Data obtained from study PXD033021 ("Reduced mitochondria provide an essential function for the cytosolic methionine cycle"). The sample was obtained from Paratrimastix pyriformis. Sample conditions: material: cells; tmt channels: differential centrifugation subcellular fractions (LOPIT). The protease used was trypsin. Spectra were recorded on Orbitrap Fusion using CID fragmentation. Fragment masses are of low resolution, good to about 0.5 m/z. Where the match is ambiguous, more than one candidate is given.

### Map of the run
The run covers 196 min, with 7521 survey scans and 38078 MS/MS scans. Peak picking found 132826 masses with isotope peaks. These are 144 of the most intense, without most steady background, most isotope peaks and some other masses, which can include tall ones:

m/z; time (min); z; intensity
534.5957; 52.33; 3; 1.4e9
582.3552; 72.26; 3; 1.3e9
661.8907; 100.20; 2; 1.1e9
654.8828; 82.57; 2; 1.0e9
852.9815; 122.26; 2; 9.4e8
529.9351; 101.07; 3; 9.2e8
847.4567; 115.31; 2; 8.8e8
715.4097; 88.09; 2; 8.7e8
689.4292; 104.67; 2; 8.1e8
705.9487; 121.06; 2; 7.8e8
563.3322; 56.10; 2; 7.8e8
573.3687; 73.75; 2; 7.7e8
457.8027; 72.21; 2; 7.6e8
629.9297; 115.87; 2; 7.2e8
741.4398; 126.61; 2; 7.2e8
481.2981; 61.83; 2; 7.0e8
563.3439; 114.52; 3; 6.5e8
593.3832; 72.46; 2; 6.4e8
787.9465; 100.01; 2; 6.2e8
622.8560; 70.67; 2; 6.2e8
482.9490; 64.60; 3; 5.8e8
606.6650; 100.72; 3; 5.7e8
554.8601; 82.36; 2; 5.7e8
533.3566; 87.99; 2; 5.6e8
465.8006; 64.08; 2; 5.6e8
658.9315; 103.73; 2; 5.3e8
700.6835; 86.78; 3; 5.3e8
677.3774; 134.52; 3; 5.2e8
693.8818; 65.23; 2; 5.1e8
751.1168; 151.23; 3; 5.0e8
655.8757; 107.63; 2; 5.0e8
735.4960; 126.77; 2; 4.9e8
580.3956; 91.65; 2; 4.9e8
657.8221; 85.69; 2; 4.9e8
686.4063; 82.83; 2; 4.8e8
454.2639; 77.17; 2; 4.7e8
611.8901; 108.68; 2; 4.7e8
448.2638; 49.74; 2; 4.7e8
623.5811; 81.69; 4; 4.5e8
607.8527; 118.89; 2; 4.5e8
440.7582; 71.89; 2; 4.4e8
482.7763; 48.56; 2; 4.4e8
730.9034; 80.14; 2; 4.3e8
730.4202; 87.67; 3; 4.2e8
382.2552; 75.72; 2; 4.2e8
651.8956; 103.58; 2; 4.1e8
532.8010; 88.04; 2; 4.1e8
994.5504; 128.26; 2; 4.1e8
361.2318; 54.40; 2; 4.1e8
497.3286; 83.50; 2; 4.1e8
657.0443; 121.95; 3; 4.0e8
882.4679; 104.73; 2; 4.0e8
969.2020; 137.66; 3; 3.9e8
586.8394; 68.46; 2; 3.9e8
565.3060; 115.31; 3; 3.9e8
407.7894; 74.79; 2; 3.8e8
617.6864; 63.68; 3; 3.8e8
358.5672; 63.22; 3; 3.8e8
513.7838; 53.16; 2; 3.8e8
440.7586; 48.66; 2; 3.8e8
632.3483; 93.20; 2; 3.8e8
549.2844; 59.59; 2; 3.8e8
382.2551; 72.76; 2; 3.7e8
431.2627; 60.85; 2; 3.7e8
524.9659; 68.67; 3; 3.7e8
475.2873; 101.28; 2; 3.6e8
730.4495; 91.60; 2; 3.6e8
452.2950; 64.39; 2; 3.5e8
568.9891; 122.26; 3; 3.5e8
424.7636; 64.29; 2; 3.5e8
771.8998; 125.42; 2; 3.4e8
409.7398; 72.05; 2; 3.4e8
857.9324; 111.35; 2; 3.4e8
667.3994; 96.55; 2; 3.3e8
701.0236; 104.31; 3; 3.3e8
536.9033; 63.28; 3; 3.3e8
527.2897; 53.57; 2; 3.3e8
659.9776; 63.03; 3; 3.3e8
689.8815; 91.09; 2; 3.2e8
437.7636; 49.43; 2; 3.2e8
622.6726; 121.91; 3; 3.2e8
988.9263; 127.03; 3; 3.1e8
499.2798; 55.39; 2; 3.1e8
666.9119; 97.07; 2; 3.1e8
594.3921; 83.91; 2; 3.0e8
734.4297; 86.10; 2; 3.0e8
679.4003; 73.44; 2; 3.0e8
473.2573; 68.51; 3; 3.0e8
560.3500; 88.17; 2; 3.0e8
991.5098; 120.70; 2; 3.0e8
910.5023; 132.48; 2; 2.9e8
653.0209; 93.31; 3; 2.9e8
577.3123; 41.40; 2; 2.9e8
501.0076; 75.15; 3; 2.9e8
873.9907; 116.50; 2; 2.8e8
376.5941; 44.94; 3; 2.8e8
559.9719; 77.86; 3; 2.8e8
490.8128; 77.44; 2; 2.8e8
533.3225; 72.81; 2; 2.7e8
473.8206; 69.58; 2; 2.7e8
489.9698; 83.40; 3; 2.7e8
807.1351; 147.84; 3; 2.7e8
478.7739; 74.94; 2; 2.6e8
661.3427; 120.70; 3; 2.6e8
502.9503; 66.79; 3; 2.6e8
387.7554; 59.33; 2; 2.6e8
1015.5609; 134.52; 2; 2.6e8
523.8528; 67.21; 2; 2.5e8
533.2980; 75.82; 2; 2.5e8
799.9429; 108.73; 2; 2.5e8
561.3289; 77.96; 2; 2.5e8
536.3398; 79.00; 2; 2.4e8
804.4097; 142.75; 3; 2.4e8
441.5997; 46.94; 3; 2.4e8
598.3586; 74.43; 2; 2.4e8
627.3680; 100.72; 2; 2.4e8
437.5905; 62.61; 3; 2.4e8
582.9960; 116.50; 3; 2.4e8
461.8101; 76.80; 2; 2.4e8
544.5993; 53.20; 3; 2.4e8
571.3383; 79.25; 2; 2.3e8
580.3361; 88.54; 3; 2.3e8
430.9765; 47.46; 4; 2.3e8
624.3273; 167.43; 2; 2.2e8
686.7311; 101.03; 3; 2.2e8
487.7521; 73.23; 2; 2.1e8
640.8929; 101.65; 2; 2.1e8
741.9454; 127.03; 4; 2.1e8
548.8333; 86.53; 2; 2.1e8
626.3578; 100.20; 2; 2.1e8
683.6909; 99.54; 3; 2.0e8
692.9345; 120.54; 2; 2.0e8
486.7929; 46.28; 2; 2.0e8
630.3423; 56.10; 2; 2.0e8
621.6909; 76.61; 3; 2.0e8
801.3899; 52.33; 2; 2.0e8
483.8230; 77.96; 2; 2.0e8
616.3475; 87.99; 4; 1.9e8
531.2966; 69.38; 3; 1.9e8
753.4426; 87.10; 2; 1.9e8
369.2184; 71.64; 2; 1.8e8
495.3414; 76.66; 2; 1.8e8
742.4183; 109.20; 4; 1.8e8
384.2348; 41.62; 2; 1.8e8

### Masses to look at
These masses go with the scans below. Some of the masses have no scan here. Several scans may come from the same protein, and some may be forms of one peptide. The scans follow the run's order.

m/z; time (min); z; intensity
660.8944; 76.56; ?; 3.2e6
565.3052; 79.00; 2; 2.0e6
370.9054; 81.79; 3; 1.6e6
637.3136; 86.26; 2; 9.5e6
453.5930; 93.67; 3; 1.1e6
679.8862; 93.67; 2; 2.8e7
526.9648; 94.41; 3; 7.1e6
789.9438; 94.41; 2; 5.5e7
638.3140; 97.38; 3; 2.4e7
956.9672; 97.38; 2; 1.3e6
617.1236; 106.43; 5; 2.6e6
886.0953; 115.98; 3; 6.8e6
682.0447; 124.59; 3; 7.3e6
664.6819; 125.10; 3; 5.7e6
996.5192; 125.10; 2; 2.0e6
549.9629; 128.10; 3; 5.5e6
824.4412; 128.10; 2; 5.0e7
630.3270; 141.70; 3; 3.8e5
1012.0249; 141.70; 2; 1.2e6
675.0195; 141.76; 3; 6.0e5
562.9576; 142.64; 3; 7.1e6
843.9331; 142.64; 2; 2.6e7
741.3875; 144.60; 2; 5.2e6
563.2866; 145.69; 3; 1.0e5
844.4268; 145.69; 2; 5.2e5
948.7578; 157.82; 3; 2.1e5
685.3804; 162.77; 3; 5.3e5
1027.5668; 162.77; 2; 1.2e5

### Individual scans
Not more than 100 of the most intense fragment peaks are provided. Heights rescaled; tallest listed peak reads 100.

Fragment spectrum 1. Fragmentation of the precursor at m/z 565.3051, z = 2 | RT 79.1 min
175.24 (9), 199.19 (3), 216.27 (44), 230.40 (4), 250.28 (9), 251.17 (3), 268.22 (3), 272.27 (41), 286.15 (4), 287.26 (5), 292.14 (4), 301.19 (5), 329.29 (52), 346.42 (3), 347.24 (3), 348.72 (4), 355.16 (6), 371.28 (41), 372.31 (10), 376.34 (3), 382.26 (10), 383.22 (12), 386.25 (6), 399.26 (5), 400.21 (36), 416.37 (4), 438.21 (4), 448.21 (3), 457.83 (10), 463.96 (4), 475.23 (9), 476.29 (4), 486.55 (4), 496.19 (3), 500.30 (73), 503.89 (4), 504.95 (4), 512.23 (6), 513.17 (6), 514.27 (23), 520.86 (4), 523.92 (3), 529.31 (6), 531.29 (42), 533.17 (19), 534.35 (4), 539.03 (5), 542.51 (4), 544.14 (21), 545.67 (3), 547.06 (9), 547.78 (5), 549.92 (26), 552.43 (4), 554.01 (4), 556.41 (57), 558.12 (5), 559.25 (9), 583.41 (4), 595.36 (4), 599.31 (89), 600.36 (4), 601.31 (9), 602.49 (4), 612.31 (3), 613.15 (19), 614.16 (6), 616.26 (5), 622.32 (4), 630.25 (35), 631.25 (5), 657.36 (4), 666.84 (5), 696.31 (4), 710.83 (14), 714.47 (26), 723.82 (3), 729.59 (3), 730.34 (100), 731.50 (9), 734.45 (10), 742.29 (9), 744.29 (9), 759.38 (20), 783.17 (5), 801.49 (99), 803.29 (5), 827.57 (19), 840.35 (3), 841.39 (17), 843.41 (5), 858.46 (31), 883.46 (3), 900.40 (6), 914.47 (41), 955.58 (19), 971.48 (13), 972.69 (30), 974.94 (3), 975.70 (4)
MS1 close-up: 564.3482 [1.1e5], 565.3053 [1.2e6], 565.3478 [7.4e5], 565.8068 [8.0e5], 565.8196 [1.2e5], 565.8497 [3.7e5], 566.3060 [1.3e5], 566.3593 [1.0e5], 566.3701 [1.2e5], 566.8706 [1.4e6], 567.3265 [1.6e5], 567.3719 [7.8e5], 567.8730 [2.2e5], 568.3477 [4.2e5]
Ranking:
  TNLAMVEVPR (confidence 0.99)
Protein: phosphoenolpyruvate carboxykinase (GTP) (PAPYR_1883, A0ABQ8UUK3)
Fragment annotation:
175.24 y1
272.27 y2
371.28 y3
500.30 y4
599.31 y5
730.34 y6
801.49 y7
914.47 y8
457.83 y8^2+
216.27 b2
329.29 b3
400.21 b4
531.29 b5
630.25 b6
759.38 b7
858.46 b8
955.58 b9
199.19 b2-17
382.26 b4-18
383.22 b4-17
513.17 b5-18
514.27 b5-17
612.31 b6-18
742.29 b7-17
840.35 b8-18
841.39 b8-17
301.19 a3
556.41 prec-18^2+
600.36 y5 13C
631.25 b6 13C
731.50 y6 13C

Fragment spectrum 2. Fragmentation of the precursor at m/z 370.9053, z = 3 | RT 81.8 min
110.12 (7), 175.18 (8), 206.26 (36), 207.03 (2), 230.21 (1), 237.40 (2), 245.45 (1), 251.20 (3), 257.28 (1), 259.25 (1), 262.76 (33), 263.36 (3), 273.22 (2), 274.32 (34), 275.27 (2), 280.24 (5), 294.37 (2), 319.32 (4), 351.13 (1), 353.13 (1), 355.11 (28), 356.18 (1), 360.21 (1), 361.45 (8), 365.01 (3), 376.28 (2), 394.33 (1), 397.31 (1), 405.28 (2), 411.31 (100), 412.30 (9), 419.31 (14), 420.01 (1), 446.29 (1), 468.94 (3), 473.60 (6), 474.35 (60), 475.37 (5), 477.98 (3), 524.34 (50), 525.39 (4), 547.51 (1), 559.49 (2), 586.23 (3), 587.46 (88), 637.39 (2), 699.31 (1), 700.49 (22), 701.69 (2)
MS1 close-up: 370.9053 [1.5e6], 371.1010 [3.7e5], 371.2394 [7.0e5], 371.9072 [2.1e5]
Ranking:
  [TMT6plex]-MLILHVR (confidence 0.99)
Protein: phosphoenolpyruvate carboxykinase (GTP) (PAPYR_1883, A0ABQ8UUK3)
Fragment annotation:
175.18 y1
274.32 y2
411.31 y3
206.26 y3^2+
524.34 y4
262.76 y4^2+
637.39 y5
319.32 y5^2+
361.45 b1
474.35 b2
587.46 b3
700.49 b4
419.31 b5^2+
468.94 b6^2+
365.01 prec-18^3+
110.12 Imm-H
412.30 y3 13C
475.37 b2 13C
525.39 y4 13C

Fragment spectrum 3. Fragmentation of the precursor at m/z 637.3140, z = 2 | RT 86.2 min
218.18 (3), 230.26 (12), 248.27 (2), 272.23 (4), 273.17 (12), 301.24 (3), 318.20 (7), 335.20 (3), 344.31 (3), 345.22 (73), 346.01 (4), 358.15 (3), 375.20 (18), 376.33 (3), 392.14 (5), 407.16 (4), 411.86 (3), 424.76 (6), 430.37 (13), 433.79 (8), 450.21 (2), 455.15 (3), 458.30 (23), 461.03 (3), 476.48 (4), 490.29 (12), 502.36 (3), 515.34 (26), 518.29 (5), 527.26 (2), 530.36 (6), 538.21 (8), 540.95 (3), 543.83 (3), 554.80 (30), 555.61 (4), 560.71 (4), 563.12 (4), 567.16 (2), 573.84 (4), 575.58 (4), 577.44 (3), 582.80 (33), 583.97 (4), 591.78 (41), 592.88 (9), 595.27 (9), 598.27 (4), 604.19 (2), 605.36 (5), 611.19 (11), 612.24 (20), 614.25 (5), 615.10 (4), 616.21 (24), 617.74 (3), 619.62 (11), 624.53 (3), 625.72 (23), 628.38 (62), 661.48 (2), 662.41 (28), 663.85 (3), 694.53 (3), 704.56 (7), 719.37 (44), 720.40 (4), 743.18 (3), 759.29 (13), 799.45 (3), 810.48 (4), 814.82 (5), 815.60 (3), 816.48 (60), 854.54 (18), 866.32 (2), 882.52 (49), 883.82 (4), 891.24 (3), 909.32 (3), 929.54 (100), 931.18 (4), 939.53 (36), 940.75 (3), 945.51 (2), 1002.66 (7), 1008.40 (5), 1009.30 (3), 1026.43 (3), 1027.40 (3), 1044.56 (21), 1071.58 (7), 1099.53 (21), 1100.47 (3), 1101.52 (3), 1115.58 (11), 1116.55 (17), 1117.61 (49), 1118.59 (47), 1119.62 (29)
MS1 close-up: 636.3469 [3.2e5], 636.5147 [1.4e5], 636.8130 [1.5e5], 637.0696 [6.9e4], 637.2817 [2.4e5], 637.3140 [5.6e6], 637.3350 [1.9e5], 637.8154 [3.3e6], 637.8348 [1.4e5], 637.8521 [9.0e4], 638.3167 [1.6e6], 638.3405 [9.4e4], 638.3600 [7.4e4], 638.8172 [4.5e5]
Ranking:
  [TMT6plex]-DLGFGYGC[Carbamidomethyl]R (confidence 0.99)
Protein: phosphoenolpyruvate carboxykinase (GTP) (PAPYR_1883, A0ABQ8UUK3)
Fragment annotation:
335.20 y2
392.14 y3
612.24 y5
759.29 y6
816.48 y7
929.54 y8
345.22 b1
458.30 b2
515.34 b3
662.41 b4
719.37 b5
882.52 b6
939.53 b7
1099.53 b8
375.20 y3-17
538.21 y4-17
595.27 y5-17
430.37 a2
1071.58 a8
628.38 prec-18^2+
376.33 y3-17 13C
720.40 b5 13C
1100.47 b8 13C

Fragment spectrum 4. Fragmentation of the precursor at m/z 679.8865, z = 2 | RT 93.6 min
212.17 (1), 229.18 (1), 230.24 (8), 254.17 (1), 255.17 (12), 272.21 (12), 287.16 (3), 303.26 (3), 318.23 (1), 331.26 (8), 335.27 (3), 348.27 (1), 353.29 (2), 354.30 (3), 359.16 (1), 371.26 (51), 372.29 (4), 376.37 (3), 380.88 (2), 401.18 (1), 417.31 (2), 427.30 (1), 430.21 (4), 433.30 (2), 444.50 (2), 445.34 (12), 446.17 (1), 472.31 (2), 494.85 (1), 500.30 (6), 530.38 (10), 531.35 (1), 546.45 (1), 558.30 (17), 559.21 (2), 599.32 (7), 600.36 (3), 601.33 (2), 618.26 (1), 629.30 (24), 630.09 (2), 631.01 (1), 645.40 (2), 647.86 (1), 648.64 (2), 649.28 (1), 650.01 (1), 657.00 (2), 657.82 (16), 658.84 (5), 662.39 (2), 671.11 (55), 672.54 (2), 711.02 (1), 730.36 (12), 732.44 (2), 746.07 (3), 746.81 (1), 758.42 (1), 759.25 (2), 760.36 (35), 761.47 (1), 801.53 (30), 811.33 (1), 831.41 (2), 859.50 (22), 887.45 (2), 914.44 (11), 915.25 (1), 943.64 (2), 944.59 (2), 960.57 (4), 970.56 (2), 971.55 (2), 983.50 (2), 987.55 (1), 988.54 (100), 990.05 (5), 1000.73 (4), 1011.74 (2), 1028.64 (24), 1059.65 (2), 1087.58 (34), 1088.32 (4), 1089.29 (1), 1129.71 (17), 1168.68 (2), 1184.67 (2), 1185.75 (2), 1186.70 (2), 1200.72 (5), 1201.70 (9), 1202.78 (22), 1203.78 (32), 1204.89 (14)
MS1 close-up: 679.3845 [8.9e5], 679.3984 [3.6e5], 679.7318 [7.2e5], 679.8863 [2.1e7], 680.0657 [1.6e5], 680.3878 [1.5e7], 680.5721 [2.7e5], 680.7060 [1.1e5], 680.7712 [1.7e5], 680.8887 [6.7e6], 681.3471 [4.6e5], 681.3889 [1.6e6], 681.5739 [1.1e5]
Against scan 1, the neutral mass is about 229.16 Da heavier. Shared peaks include that scan's y2, y3, y4, y5, y6, y7 and y8. Moved by the same mass: that scan's b2 to 445.34, b3 to 558.30, b4 to 629.30, b5 to 760.36, b6 to 859.50.
Ranking:
  [TMT6plex]-TNLAMVEVPR (confidence 0.99)
Protein: phosphoenolpyruvate carboxykinase (GTP) (PAPYR_1883, A0ABQ8UUK3)
Fragment annotation:
272.21 y2
371.26 y3
500.30 y4
599.32 y5
730.36 y6
801.53 y7
914.44 y8
1028.64 y9
331.26 b1
445.34 b2
558.30 b3
629.30 b4
760.36 b5
859.50 b6
988.54 b7
1087.58 b8
1184.67 b9
255.17 y2-17
354.30 y3-17
303.26 a1
417.31 a2
530.38 a3
960.57 a7
671.11 prec-18^2+
372.29 y3 13C
446.17 b2 13C
559.21 b3 13C
600.36 y5 13C
761.47 b5 13C
915.25 y8 13C
1185.75 b9 13C

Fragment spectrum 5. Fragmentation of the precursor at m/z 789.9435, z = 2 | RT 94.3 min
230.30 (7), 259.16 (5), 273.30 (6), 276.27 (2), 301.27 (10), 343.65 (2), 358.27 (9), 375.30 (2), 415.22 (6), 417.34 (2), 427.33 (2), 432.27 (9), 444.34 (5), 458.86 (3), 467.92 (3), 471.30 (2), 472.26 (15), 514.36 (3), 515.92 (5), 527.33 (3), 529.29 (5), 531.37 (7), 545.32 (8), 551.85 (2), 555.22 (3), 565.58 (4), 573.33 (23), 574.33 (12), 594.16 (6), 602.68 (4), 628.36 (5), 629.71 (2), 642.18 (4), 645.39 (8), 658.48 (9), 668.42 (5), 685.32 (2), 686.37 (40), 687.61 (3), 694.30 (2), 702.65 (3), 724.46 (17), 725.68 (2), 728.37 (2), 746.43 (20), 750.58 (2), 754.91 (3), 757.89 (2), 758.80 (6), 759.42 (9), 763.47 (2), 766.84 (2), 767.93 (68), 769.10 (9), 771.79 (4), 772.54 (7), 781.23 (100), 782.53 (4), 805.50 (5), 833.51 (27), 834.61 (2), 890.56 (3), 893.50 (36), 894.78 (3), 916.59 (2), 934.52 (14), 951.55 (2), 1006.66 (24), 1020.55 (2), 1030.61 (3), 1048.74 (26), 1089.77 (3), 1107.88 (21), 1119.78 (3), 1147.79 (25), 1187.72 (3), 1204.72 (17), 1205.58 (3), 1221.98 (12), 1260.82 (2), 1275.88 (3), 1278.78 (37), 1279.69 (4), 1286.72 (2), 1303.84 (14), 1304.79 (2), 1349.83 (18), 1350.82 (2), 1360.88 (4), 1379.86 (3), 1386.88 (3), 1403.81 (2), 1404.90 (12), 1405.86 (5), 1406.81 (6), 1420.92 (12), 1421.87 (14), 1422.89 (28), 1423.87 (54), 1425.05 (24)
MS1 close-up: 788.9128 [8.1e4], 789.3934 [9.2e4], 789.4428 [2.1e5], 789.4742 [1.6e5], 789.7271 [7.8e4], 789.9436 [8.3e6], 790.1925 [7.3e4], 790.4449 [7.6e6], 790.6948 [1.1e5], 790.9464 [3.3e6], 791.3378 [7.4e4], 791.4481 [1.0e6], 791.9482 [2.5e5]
Ranking:
  [TMT6plex]-AGNTLFTNVGVTR (confidence 0.99)
Protein: phosphoenolpyruvate carboxykinase (GTP) (PAPYR_1883, A0ABQ8UUK3)
Fragment annotation:
276.27 y2
375.30 y3
432.27 y4
531.37 y5
645.39 y6
746.43 y7
893.50 y8
1006.66 y9
1107.88 y10
1278.78 y12
301.27 b1
358.27 b2
472.26 b3
573.33 b4
686.37 b5
833.51 b6
934.52 b7
1048.74 b8
1147.79 b9
1204.72 b10
1303.84 b11
1404.90 b12
259.16 y2-17
415.22 y4-17
514.36 y5-17
628.36 y6-17
1089.77 y10-18
668.42 b5-18
916.59 b7-18
1030.61 b8-18
1187.72 b10-17
1286.72 b11-17
1386.88 b12-18
273.30 a1
444.34 a3
545.32 a4
658.48 a5
781.23 prec-18^2+
834.61 b6 13C
1205.58 b10 13C
1279.69 y12 13C
1304.79 b11 13C
1405.86 b12 13C

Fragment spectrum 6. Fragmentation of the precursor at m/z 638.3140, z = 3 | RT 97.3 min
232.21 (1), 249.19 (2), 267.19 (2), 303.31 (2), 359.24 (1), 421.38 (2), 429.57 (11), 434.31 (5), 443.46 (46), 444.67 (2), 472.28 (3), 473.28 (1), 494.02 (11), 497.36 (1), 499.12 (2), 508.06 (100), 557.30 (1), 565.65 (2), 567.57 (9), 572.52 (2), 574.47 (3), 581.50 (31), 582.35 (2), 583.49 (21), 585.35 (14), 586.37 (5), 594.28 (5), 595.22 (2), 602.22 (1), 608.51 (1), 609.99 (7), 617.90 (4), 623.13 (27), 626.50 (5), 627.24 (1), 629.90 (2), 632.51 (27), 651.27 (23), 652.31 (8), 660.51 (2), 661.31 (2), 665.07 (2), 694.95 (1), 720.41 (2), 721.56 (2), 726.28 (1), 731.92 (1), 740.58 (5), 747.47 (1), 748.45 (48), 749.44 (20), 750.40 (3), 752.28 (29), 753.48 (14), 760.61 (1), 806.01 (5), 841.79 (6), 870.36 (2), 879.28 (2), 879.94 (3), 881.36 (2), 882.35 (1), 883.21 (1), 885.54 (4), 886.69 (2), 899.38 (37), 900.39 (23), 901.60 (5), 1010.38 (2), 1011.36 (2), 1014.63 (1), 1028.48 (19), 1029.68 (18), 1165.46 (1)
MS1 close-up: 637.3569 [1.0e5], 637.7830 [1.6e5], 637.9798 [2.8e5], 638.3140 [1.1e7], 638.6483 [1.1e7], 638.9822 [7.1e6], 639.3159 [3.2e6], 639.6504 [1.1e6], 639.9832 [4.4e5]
Ranking:
  [TMT6plex]-ELLYHEFTGC[Carbamidomethyl]MAGR (confidence 0.99)
Protein: phosphoenolpyruvate carboxykinase (GTP) (PAPYR_1883, A0ABQ8UUK3)
Fragment annotation:
434.31 y4
594.28 y5
651.27 y6
752.28 y7
899.38 y8
1028.48 y9
583.49 y10^2+
472.28 b2
585.35 b3
748.45 b4
885.54 b5
443.46 b5^2+
508.06 b6^2+
581.50 b7^2+
660.51 b9^2+
740.58 b10^2+
806.01 b11^2+
881.36 y8-18
623.13 b8-18^2+
473.28 b2 13C
586.37 b3 13C
595.22 y5 13C
652.31 y6 13C
749.44 b4 13C
882.35 y8-18 13C
886.69 b5 13C
900.39 y8 13C

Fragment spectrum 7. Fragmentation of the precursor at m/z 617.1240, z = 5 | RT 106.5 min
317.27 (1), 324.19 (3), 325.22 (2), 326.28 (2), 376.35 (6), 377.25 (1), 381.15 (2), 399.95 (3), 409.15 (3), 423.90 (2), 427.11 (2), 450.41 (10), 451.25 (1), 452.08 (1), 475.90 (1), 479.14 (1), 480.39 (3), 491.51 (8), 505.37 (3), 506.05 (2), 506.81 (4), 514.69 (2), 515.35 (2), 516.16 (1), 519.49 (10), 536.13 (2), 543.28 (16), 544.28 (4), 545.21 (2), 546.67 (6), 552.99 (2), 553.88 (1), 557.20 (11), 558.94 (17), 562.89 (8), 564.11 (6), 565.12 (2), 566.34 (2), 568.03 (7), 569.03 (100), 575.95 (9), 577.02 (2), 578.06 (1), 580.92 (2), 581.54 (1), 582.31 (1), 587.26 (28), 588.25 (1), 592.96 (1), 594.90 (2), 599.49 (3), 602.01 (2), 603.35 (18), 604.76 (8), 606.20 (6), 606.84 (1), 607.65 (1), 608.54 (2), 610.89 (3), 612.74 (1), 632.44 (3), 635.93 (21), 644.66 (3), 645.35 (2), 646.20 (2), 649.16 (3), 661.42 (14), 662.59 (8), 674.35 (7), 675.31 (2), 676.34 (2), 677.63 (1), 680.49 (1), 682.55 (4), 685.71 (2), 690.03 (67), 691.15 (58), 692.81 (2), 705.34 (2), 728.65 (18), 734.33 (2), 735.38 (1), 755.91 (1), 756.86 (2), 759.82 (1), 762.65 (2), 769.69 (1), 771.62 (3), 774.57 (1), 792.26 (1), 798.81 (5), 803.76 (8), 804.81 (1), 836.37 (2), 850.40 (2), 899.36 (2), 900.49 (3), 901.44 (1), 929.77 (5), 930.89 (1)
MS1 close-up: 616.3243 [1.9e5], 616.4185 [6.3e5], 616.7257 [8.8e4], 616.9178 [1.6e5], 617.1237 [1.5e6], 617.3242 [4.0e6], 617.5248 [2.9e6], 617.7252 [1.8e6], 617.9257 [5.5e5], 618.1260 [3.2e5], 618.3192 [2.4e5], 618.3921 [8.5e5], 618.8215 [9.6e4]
Ranking:
  [TMT6plex]-SPEMPEHLIDWHGVPVETHGLDK[TMT6plex] (confidence 0.99)
Protein: phosphoenolpyruvate carboxykinase (GTP) (PAPYR_1883, A0ABQ8UUK3)
Fragment annotation:
376.35 y1
661.42 y4
450.41 y6^2+
569.03 y13^3+
543.28 b3
674.35 b4
900.49 b6
519.49 b7^2+
575.95 b8^2+
690.03 b10^2+
377.25 y1 13C
544.28 b3 13C
675.31 b4 13C
901.44 b6 13C

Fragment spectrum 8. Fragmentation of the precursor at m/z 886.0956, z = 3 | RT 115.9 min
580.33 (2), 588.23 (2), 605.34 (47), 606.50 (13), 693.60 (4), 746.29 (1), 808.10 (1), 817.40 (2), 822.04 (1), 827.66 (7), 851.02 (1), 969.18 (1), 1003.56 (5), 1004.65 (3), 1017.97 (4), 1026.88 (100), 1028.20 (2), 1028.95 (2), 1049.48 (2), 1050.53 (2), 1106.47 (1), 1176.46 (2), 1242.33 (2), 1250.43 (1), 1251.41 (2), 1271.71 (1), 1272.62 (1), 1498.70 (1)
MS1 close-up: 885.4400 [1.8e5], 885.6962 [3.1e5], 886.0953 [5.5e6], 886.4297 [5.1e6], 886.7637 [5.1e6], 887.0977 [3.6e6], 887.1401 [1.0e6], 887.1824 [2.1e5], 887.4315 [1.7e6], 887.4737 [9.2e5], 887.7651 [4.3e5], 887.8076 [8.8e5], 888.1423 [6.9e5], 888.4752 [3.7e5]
Ranking:
  [TMT6plex]-SEQTAAADRPEGSLFFDPMAMR (confidence 0.90)
Protein: phosphoenolpyruvate carboxykinase (GTP) (PAPYR_1883, A0ABQ8UUK3)
Fragment annotation:
605.34 y5
1271.71 y11
827.66 y14^2+
1003.56 b8
580.33 b9^2+
693.60 b11^2+
1026.88 b17^2+
588.23 y5-17
606.50 y5 13C
1004.65 b8 13C

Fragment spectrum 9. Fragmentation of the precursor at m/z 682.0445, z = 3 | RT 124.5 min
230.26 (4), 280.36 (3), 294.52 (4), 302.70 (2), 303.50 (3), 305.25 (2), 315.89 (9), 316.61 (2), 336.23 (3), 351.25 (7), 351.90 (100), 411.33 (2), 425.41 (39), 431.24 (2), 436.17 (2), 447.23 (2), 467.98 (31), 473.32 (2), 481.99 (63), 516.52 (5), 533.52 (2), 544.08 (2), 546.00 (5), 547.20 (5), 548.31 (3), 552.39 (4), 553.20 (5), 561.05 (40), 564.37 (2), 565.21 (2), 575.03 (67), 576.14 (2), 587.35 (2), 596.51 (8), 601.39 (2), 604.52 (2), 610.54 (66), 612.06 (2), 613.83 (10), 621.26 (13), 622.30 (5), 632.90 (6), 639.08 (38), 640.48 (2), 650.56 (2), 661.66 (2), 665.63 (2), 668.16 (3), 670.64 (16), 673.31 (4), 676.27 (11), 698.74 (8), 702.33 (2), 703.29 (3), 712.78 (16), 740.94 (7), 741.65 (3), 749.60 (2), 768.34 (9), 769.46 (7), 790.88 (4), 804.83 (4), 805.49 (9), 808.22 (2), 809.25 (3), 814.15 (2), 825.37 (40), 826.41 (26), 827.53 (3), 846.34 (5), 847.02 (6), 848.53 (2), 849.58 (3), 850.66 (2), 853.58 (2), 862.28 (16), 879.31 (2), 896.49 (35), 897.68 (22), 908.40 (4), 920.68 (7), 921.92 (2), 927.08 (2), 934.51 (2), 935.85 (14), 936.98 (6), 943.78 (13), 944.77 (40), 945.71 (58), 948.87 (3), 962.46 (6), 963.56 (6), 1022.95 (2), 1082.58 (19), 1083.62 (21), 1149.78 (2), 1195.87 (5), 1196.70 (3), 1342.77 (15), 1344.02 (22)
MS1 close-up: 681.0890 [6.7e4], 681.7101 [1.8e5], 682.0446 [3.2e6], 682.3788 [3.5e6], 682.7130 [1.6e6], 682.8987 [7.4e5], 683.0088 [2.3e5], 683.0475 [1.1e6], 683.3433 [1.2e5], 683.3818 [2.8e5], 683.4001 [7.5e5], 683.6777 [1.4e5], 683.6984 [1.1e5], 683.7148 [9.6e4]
Ranking:
  [TMT6plex]-K[TMT6plex]DFLWAGFGQNFR (confidence 0.99)
Protein: phosphoenolpyruvate carboxykinase (GTP) (PAPYR_1883, A0ABQ8UUK3)
Fragment annotation:
436.17 y3
564.37 y4
621.26 y5
768.34 y6
825.37 y7
896.49 y8
1082.58 y9
1342.77 y11
587.35 b1
351.90 b2^2+
849.58 b3
425.41 b3^2+
481.99 b4^2+
575.03 b5^2+
610.54 b6^2+
639.08 b7^2+
712.78 b8^2+
740.94 b9^2+
862.28 b11^2+
935.85 b12^2+
944.77 b4-18
945.71 b4-17
676.27 prec-18^3+
622.30 y5 13C
826.41 y7 13C
850.66 b3 13C
897.68 y8 13C

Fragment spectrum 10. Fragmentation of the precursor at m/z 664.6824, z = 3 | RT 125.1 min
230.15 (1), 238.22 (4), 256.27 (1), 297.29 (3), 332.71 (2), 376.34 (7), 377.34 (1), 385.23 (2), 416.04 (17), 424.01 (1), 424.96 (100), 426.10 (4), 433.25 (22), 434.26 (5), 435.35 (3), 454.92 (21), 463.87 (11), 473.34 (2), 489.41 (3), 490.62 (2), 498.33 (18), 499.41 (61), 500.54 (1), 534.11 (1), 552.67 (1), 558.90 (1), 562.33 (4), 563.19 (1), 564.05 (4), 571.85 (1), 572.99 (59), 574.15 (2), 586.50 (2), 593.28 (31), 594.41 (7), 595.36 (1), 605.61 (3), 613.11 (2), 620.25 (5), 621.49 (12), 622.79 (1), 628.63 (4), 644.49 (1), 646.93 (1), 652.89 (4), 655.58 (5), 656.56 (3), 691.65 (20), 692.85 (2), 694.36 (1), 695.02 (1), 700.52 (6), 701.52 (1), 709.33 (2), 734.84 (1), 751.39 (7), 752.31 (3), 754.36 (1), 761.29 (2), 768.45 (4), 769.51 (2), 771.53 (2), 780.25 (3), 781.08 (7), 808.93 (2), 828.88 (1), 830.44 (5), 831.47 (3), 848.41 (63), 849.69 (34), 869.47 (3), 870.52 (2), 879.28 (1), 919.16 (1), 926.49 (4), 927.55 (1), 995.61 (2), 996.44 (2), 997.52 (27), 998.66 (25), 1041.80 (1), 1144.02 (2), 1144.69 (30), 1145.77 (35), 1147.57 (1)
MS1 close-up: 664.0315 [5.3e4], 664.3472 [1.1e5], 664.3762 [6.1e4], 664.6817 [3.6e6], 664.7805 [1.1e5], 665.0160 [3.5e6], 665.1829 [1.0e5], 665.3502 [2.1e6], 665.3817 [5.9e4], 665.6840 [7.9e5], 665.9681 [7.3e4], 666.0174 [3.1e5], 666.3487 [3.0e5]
Ranking:
  [TMT6plex]-DYFLTGAFPSAC[Carbamidomethyl]GK[TMT6plex] (confidence 0.99)
Protein: phosphoenolpyruvate carboxykinase (GTP) (PAPYR_1883, A0ABQ8UUK3)
Fragment annotation:
433.25 y2
593.28 y3
297.29 y3^2+
751.39 y5
848.41 y6
424.96 y6^2+
995.61 y7
498.33 y7^2+
562.33 y9^2+
768.45 b4
869.47 b5
926.49 b6
463.87 b6^2+
997.52 b7
499.41 b7^2+
1144.69 b8
572.99 b8^2+
621.49 b9^2+
700.52 b11^2+
808.93 b13^2+
830.44 y6-18
691.65 b11-18^2+
434.26 y2 13C
594.41 y3 13C
752.31 y5 13C
769.51 b4 13C
870.52 b5 13C
927.55 b6 13C

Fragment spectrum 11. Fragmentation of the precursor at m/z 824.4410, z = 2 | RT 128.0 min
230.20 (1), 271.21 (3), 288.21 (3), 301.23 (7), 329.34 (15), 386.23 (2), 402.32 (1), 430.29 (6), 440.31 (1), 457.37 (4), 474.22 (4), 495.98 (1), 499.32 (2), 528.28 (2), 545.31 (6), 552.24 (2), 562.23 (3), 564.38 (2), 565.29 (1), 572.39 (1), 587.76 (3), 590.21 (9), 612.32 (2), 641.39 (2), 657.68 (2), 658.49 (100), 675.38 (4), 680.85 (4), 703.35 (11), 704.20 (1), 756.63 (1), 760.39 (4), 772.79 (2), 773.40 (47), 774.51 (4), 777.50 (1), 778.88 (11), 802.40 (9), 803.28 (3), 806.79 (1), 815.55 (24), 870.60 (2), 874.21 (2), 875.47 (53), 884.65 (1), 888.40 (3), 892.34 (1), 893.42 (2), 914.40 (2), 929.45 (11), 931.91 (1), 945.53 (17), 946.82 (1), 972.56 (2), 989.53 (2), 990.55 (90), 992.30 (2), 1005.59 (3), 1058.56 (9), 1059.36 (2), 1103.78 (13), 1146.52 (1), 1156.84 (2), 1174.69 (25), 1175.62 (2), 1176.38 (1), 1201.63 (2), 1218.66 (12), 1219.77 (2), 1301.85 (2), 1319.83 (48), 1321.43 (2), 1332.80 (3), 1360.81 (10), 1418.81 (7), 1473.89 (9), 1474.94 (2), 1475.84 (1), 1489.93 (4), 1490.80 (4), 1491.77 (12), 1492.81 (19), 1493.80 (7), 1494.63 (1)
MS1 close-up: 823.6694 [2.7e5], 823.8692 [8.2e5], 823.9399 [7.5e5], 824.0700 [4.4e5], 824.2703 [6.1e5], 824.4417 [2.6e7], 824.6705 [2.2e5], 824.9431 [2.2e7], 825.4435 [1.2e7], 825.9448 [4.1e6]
Ranking:
  [TMT6plex]-VTC[Carbamidomethyl]LGDDIAWIR (confidence 0.99)
Protein: phosphoenolpyruvate carboxykinase (GTP) (PAPYR_1883, A0ABQ8UUK3)
Fragment annotation:
288.21 y2
474.22 y3
545.31 y4
658.49 y5
773.40 y6
888.40 y7
945.53 y8
1058.56 y9
1218.66 y10
1319.83 y11
329.34 b1
430.29 b2
590.21 b3
703.35 b4
760.39 b5
875.47 b6
990.55 b7
1103.78 b8
1174.69 b9
1360.81 b10
1473.89 b11
271.21 y2-17
457.37 y3-17
1201.63 y10-17
301.23 a1
562.23 a3
675.38 a4
1332.80 a10
815.55 prec-18^2+
704.20 b4 13C
774.51 y6 13C
1175.62 b9 13C
1219.77 y10 13C
1474.94 b11 13C

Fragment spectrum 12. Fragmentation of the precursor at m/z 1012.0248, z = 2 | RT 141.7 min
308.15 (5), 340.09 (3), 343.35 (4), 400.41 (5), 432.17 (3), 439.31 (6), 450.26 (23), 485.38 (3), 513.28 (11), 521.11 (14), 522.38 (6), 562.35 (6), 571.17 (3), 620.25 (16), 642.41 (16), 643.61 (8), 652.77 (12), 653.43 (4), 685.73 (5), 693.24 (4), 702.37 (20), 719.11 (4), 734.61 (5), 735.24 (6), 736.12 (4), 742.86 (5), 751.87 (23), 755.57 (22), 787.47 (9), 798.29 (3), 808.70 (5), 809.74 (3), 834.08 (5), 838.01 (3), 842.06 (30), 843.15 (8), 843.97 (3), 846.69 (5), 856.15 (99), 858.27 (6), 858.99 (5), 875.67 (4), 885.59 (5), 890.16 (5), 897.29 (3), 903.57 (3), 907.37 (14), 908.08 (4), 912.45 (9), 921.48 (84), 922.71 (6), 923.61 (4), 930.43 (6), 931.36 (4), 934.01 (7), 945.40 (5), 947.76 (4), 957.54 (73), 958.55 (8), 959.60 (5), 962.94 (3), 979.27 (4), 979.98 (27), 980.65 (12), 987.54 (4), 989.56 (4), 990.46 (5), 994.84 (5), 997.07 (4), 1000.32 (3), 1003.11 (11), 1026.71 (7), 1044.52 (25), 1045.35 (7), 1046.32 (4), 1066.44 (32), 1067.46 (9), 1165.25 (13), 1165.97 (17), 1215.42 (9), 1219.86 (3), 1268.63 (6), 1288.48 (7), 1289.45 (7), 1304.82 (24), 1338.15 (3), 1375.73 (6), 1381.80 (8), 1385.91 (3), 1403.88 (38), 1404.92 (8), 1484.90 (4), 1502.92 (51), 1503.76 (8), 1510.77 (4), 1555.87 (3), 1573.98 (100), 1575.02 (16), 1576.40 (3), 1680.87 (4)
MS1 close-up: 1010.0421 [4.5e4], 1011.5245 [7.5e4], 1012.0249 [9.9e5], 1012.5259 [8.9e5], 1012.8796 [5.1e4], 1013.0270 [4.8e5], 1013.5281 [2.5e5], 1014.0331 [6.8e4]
Ranking:
  [TMT6plex]-LGIEISDSPYVVAHMY (confidence 0.99)
Protein: phosphoenolpyruvate carboxykinase (GTP) (PAPYR_1883, A0ABQ8UUK3)
Fragment annotation:
450.26 y3
521.11 y4
620.25 y5
1066.44 y9
1268.63 y11
1381.80 y12
1510.77 y13
1680.87 y15
343.35 b1
400.41 b2
513.28 b3
642.41 b4
755.57 b5
957.54 b7
1044.52 b8
1304.82 b10
1403.88 b11
1502.92 b12
1573.98 b13
856.15 b14^2+
921.48 b15^2+
432.17 y3-18
702.37 y6-17
1026.71 b8-18
1385.91 b11-18
1484.90 b12-18
1555.87 b13-18
485.38 a3
1003.11 prec-18^2+
643.61 b4 13C
958.55 b7 13C
1045.35 b8 13C
1067.46 y9 13C
1404.92 b11 13C
1503.76 b12 13C
1575.02 b13 13C

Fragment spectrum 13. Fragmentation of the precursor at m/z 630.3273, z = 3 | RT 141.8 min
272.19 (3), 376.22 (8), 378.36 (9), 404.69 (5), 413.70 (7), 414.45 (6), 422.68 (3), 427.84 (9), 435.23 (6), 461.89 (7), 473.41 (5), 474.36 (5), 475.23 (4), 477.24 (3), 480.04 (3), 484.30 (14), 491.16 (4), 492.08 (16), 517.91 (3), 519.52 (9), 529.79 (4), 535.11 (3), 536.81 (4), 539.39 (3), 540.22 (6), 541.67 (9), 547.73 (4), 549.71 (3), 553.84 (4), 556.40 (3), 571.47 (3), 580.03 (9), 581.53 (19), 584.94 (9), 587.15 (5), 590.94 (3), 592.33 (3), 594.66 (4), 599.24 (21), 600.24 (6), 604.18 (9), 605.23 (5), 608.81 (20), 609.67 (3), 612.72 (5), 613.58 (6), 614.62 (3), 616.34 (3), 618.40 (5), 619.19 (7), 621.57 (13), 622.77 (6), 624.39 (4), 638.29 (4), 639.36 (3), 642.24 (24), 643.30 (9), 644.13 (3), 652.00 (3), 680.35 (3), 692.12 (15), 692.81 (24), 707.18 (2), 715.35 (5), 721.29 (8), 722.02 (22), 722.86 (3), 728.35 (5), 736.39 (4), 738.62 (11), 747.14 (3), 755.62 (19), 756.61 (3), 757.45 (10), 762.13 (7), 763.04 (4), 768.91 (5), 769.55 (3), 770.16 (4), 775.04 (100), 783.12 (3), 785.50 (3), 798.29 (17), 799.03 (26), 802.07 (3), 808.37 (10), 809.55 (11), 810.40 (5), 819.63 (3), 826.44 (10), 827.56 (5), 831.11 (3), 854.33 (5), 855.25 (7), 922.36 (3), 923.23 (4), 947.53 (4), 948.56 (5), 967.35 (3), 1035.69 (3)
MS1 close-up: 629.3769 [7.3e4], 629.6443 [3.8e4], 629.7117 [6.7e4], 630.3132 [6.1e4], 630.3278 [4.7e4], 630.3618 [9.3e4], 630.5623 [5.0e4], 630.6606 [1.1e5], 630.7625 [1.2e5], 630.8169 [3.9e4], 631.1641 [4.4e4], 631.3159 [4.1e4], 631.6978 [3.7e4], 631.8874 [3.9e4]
Ranking:
  [TMT6plex]-SGMFMALNPYLYPR (confidence 0.70)
Protein: phosphoenolpyruvate carboxykinase (GTP) (PAPYR_1883, A0ABQ8UUK3), if the peptide is right
Fragment annotation:
272.19 y2
435.23 y3
808.37 y6
1035.69 y8
692.81 y11^2+
854.33 b6
427.84 b6^2+
484.30 b7^2+
541.67 b8^2+
809.55 b12^2+
826.44 a6

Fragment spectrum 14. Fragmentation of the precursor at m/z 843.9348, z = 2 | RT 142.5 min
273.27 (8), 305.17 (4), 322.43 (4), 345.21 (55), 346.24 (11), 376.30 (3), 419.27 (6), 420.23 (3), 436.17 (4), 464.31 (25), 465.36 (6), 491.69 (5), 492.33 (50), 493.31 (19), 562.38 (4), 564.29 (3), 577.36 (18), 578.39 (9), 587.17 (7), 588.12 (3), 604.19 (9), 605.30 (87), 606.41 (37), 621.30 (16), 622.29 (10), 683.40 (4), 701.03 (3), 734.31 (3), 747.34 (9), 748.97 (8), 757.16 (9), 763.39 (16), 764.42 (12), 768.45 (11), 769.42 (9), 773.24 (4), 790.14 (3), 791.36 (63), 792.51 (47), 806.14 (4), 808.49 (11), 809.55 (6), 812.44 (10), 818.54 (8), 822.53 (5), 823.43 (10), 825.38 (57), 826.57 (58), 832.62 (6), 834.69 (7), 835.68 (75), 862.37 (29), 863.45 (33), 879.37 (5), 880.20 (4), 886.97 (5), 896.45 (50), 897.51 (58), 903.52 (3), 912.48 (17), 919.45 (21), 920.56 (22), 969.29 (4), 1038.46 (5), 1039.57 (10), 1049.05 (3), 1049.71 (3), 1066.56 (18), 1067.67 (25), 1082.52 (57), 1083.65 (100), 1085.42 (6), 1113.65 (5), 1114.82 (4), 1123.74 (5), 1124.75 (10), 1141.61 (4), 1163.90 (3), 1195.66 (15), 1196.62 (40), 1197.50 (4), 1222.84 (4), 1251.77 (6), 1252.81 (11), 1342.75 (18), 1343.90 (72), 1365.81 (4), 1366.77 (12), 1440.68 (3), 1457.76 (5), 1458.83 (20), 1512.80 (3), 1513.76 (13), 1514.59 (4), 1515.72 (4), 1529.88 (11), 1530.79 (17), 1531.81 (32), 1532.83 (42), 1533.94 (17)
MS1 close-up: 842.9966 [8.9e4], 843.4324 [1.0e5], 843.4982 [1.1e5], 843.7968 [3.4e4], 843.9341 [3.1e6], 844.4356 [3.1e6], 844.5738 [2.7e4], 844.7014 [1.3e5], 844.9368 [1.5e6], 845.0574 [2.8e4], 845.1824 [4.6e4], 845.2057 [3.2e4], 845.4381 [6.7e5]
Compared with scan 9, this peptide measures about 357.26 Da lighter. Shared peaks include that scan's y3, y4, y5, y6, y7, y8, y9 and y11. Moved by the same mass: scan 9's b3 to 492.33 (b2 here).
Ranking:
  [TMT6plex]-DFLWAGFGQNFR (confidence 0.99)
Protein: phosphoenolpyruvate carboxykinase (GTP) (PAPYR_1883, A0ABQ8UUK3)
Fragment annotation:
436.17 y3
564.29 y4
621.30 y5
768.45 y6
825.38 y7
896.45 y8
1082.52 y9
1195.66 y10
1342.75 y11
345.21 b1
492.33 b2
605.30 b3
791.36 b4
862.37 b5
919.45 b6
1066.56 b7
1512.80 b11
305.17 y2-17
419.27 y3-17
604.19 y5-17
879.37 y8-17
464.31 a2
577.36 a3
763.39 a4
493.31 b2 13C
606.41 b3 13C

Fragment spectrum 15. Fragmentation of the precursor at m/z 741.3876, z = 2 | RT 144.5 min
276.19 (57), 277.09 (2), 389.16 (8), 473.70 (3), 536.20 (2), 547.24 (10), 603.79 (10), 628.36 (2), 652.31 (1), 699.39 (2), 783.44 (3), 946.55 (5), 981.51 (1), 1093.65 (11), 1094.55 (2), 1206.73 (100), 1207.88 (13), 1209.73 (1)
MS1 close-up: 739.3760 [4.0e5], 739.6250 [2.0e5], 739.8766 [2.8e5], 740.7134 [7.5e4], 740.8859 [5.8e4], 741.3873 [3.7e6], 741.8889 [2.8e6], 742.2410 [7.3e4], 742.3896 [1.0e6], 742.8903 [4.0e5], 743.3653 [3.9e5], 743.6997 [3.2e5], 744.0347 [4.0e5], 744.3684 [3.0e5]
Ranking:
  [TMT6plex]-LSAPNAYFLPC[Carbamidomethyl] (confidence 0.99)
Protein: phosphoenolpyruvate carboxykinase (GTP) (PAPYR_1883, A0ABQ8UUK3)
Fragment annotation:
276.19 y2
389.16 y3
536.20 y4
699.39 y5
981.51 y8
783.44 b6
946.55 b7
1093.65 b8
1206.73 b9
1094.55 b8 13C
1207.88 b9 13C

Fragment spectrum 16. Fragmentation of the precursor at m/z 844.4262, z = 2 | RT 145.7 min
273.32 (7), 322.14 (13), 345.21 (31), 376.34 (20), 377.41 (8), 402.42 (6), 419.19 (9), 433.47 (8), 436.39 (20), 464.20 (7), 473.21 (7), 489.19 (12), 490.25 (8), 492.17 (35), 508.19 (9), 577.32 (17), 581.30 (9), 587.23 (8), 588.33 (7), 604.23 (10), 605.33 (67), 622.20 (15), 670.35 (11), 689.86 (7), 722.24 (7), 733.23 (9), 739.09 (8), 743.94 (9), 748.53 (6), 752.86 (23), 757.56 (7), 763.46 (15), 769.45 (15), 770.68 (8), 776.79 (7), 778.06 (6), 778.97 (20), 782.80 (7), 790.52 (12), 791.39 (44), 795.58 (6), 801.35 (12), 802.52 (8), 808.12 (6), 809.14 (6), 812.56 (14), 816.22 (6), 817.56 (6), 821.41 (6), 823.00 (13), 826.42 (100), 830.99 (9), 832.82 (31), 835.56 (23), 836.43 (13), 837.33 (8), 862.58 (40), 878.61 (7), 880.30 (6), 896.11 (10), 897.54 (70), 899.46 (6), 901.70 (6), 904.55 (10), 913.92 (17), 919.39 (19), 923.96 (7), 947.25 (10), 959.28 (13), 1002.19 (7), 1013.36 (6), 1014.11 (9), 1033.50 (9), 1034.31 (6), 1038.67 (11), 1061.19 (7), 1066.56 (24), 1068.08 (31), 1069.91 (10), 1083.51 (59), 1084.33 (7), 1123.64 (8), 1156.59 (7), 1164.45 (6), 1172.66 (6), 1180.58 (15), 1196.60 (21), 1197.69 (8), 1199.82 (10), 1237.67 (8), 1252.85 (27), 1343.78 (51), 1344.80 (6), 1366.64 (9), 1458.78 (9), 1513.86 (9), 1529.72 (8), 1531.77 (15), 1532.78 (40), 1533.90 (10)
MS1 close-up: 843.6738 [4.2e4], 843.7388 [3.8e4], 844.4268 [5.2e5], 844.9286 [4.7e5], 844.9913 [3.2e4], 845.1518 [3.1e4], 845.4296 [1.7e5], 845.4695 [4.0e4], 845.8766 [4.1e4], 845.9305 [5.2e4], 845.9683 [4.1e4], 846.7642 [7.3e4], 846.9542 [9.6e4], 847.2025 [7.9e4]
Against scan 14, this peptide measures about 0.98 Da heavier. Shared peaks include that scan's b1, b2, b3, b4, b5, b6, b7 and y3.
Ranking:
  [TMT6plex]-DFLWAGFGQ[Deamidated]NFR (confidence 0.98)
Protein: phosphoenolpyruvate carboxykinase (GTP) (PAPYR_1883, A0ABQ8UUK3)
Fragment annotation:
322.14 y2
436.39 y3
622.20 y5
769.45 y6
826.42 y7
897.54 y8
1083.51 y9
1196.60 y10
1343.78 y11
345.21 b1
492.17 b2
605.33 b3
791.39 b4
862.58 b5
919.39 b6
1066.56 b7
1123.64 b8
1366.64 b10
1513.86 b11
419.19 y3-17
604.23 y5-18
880.30 y8-17
587.23 b3-18
464.20 a2
577.32 a3
763.46 a4
835.56 prec-18^2+
1084.33 y9 13C
1197.69 y10 13C
1344.80 y11 13C

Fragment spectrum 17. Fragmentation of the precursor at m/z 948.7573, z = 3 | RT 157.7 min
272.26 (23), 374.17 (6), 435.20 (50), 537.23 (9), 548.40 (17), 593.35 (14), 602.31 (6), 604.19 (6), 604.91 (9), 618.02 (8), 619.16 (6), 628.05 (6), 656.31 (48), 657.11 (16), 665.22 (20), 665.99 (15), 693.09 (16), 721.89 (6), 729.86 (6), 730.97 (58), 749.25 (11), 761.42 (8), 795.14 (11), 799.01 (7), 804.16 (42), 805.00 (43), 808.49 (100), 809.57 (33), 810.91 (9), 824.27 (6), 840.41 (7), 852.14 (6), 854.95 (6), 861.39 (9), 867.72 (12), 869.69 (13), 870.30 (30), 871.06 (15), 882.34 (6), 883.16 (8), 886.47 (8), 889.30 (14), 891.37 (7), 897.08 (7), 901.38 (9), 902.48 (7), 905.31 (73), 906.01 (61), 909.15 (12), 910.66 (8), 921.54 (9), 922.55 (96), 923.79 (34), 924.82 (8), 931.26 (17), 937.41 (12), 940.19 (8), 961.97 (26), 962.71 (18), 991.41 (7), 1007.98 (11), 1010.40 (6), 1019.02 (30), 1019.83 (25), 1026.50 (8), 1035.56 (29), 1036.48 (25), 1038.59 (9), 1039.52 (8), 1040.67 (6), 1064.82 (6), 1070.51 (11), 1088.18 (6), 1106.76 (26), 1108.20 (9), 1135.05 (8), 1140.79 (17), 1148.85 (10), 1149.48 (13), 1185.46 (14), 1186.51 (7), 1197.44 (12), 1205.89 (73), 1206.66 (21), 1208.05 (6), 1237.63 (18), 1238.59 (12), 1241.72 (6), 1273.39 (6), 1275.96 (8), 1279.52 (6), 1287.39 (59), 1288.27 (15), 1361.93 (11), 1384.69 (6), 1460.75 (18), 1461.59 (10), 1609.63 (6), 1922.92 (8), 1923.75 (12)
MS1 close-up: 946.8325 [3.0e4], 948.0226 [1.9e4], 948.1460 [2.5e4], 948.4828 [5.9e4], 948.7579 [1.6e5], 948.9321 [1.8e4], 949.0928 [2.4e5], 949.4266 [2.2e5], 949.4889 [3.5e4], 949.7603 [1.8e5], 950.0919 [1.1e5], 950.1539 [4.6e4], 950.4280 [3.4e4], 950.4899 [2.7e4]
Ranking:
  [TMT6plex]-IC[Carbamidomethyl]DMC[Carbamidomethyl]EM[Oxidation]SGMFMALNPYLYPR (confidence 0.90)
Protein: phosphoenolpyruvate carboxykinase (GTP) (PAPYR_1883, A0ABQ8UUK3)
Fragment annotation:
272.26 y2
435.20 y3
548.40 y4
808.49 y6
922.55 y7
1035.56 y8
1106.76 y9
1237.63 y10
1384.69 y11
693.09 y11^2+
749.25 b4
1038.59 b6
1185.46 b7
1460.75 b10
730.97 b10^2+
804.16 b11^2+
870.30 b12^2+
905.31 b13^2+
1922.92 b14
961.97 b14^2+
1019.02 b15^2+
1148.85 b17^2+
1205.89 b18^2+
1287.39 b19^2+
891.37 b5-18
721.89 b10-18^2+
809.57 y6 13C
1036.48 y8 13C
1186.51 b7 13C
1238.59 y10 13C
1461.59 b10 13C

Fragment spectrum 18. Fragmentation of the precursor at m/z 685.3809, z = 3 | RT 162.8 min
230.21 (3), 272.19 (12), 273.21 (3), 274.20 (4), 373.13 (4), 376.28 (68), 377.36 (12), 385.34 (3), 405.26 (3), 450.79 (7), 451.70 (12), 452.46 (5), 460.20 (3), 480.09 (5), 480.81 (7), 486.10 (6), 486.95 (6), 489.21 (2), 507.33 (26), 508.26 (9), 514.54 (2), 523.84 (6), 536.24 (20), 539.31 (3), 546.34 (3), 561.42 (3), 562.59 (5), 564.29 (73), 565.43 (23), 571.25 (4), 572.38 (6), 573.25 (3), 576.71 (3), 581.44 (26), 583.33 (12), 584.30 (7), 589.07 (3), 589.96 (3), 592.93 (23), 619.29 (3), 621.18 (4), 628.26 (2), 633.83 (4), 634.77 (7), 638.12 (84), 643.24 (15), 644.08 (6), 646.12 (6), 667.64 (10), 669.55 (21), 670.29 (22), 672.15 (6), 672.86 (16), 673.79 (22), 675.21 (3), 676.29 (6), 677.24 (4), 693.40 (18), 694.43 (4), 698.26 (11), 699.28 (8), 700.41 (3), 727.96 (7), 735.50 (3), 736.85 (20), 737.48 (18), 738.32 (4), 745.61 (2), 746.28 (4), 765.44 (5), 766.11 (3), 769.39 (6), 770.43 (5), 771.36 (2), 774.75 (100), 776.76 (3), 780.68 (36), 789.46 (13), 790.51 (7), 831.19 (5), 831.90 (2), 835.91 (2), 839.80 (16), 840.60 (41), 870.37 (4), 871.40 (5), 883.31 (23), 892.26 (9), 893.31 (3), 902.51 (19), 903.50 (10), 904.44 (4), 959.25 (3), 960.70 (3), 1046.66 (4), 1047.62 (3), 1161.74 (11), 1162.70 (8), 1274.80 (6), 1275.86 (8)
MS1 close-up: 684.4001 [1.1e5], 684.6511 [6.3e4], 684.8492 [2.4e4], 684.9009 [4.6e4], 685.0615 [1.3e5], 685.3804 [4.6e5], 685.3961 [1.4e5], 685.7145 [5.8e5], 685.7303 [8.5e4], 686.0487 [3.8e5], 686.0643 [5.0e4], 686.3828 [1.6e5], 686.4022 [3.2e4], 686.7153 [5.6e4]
Ranking:
  [TMT6plex]-AFLDLLGSDLSEGMK[TMT6plex] (confidence 0.99)
Protein: phosphoenolpyruvate carboxykinase (GTP) (PAPYR_1883, A0ABQ8UUK3)
Fragment annotation:
376.28 y1
507.33 y2
564.29 y3
693.40 y4
561.42 b3
789.46 b5
902.51 b6
1046.66 b8
523.84 b8^2+
1161.74 b9
581.44 b9^2+
1274.80 b10
638.12 b10^2+
774.75 b13^2+
839.80 b14^2+
546.34 y3-18
736.85 b12-18^2+
672.86 b11-18^2+ or b11-17^2+
377.36 y1 13C
508.26 y2 13C
565.43 y3 13C
694.43 y4 13C
790.51 b5 13C
903.50 b6 13C
1162.70 b9 13C

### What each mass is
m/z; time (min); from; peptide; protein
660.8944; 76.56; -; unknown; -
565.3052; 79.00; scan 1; TNLAMVEVPR; phosphoenolpyruvate carboxykinase (GTP) (A0ABQ8UUK3)
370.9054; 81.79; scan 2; [TMT6plex]-MLILHVR; phosphoenolpyruvate carboxykinase (GTP) (A0ABQ8UUK3)
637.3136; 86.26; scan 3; [TMT6plex]-DLGFGYGC[Carbamidomethyl]R; phosphoenolpyruvate carboxykinase (GTP) (A0ABQ8UUK3)
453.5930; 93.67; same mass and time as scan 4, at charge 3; [TMT6plex]-TNLAMVEVPR; phosphoenolpyruvate carboxykinase (GTP) (A0ABQ8UUK3)
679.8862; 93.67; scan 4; [TMT6plex]-TNLAMVEVPR; phosphoenolpyruvate carboxykinase (GTP) (A0ABQ8UUK3)
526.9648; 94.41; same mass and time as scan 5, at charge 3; [TMT6plex]-AGNTLFTNVGVTR; phosphoenolpyruvate carboxykinase (GTP) (A0ABQ8UUK3)
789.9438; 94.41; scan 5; [TMT6plex]-AGNTLFTNVGVTR; phosphoenolpyruvate carboxykinase (GTP) (A0ABQ8UUK3)
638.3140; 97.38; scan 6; [TMT6plex]-ELLYHEFTGC[Carbamidomethyl]MAGR; phosphoenolpyruvate carboxykinase (GTP) (A0ABQ8UUK3)
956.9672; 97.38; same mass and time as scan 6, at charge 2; [TMT6plex]-ELLYHEFTGC[Carbamidomethyl]MAGR; phosphoenolpyruvate carboxykinase (GTP) (A0ABQ8UUK3)
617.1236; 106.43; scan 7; [TMT6plex]-SPEMPEHLIDWHGVPVETHGLDK[TMT6plex]; phosphoenolpyruvate carboxykinase (GTP) (A0ABQ8UUK3)
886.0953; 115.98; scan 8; [TMT6plex]-SEQTAAADRPEGSLFFDPMAMR; phosphoenolpyruvate carboxykinase (GTP) (A0ABQ8UUK3)
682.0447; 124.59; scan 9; [TMT6plex]-K[TMT6plex]DFLWAGFGQNFR; phosphoenolpyruvate carboxykinase (GTP) (A0ABQ8UUK3)
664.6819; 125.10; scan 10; [TMT6plex]-DYFLTGAFPSAC[Carbamidomethyl]GK[TMT6plex]; phosphoenolpyruvate carboxykinase (GTP) (A0ABQ8UUK3)
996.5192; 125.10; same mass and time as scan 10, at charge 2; [TMT6plex]-DYFLTGAFPSAC[Carbamidomethyl]GK[TMT6plex]; phosphoenolpyruvate carboxykinase (GTP) (A0ABQ8UUK3)
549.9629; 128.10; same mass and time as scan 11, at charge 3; [TMT6plex]-VTC[Carbamidomethyl]LGDDIAWIR; phosphoenolpyruvate carboxykinase (GTP) (A0ABQ8UUK3)
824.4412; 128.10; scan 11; [TMT6plex]-VTC[Carbamidomethyl]LGDDIAWIR; phosphoenolpyruvate carboxykinase (GTP) (A0ABQ8UUK3)
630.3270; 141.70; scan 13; [TMT6plex]-SGMFMALNPYLYPR (uncertain); phosphoenolpyruvate carboxykinase (GTP) (A0ABQ8UUK3), if the peptide is right
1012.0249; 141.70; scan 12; [TMT6plex]-LGIEISDSPYVVAHMY; phosphoenolpyruvate carboxykinase (GTP) (A0ABQ8UUK3)
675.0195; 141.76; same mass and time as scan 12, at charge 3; [TMT6plex]-LGIEISDSPYVVAHMY; phosphoenolpyruvate carboxykinase (GTP) (A0ABQ8UUK3)
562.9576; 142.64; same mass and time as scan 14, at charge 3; [TMT6plex]-DFLWAGFGQNFR; phosphoenolpyruvate carboxykinase (GTP) (A0ABQ8UUK3)
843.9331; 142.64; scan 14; [TMT6plex]-DFLWAGFGQNFR; phosphoenolpyruvate carboxykinase (GTP) (A0ABQ8UUK3)
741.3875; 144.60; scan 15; [TMT6plex]-LSAPNAYFLPC[Carbamidomethyl]; phosphoenolpyruvate carboxykinase (GTP) (A0ABQ8UUK3)
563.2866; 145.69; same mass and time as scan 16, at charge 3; [TMT6plex]-DFLWAGFGQ[Deamidated]NFR; phosphoenolpyruvate carboxykinase (GTP) (A0ABQ8UUK3)
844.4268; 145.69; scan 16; [TMT6plex]-DFLWAGFGQ[Deamidated]NFR; phosphoenolpyruvate carboxykinase (GTP) (A0ABQ8UUK3)
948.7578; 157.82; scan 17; [TMT6plex]-IC[Carbamidomethyl]DMC[Carbamidomethyl]EM[Oxidation]SGMFMALNPYLYPR; phosphoenolpyruvate carboxykinase (GTP) (A0ABQ8UUK3)
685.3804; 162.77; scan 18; [TMT6plex]-AFLDLLGSDLSEGMK[TMT6plex]; phosphoenolpyruvate carboxykinase (GTP) (A0ABQ8UUK3)
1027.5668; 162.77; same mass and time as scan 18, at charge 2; [TMT6plex]-AFLDLLGSDLSEGMK[TMT6plex]; phosphoenolpyruvate carboxykinase (GTP) (A0ABQ8UUK3)

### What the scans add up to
- Scans 1, 2, 3, 4, 5, 6, 7, 8, 9, 10, 11, 12, 14, 15, 16, 17 and 18: 15 peptides of phosphoenolpyruvate carboxykinase (GTP) (PAPYR_1883, A0ABQ8UUK3). These scans cover residues 77-97, 136-144, 164-177, 196-211, 224-234, 319-325, 335-358, 366-377, 414-426, 436-458, 531-552, 593-605 and 684-698 of its 732 residues. Scan 13 may belong here too.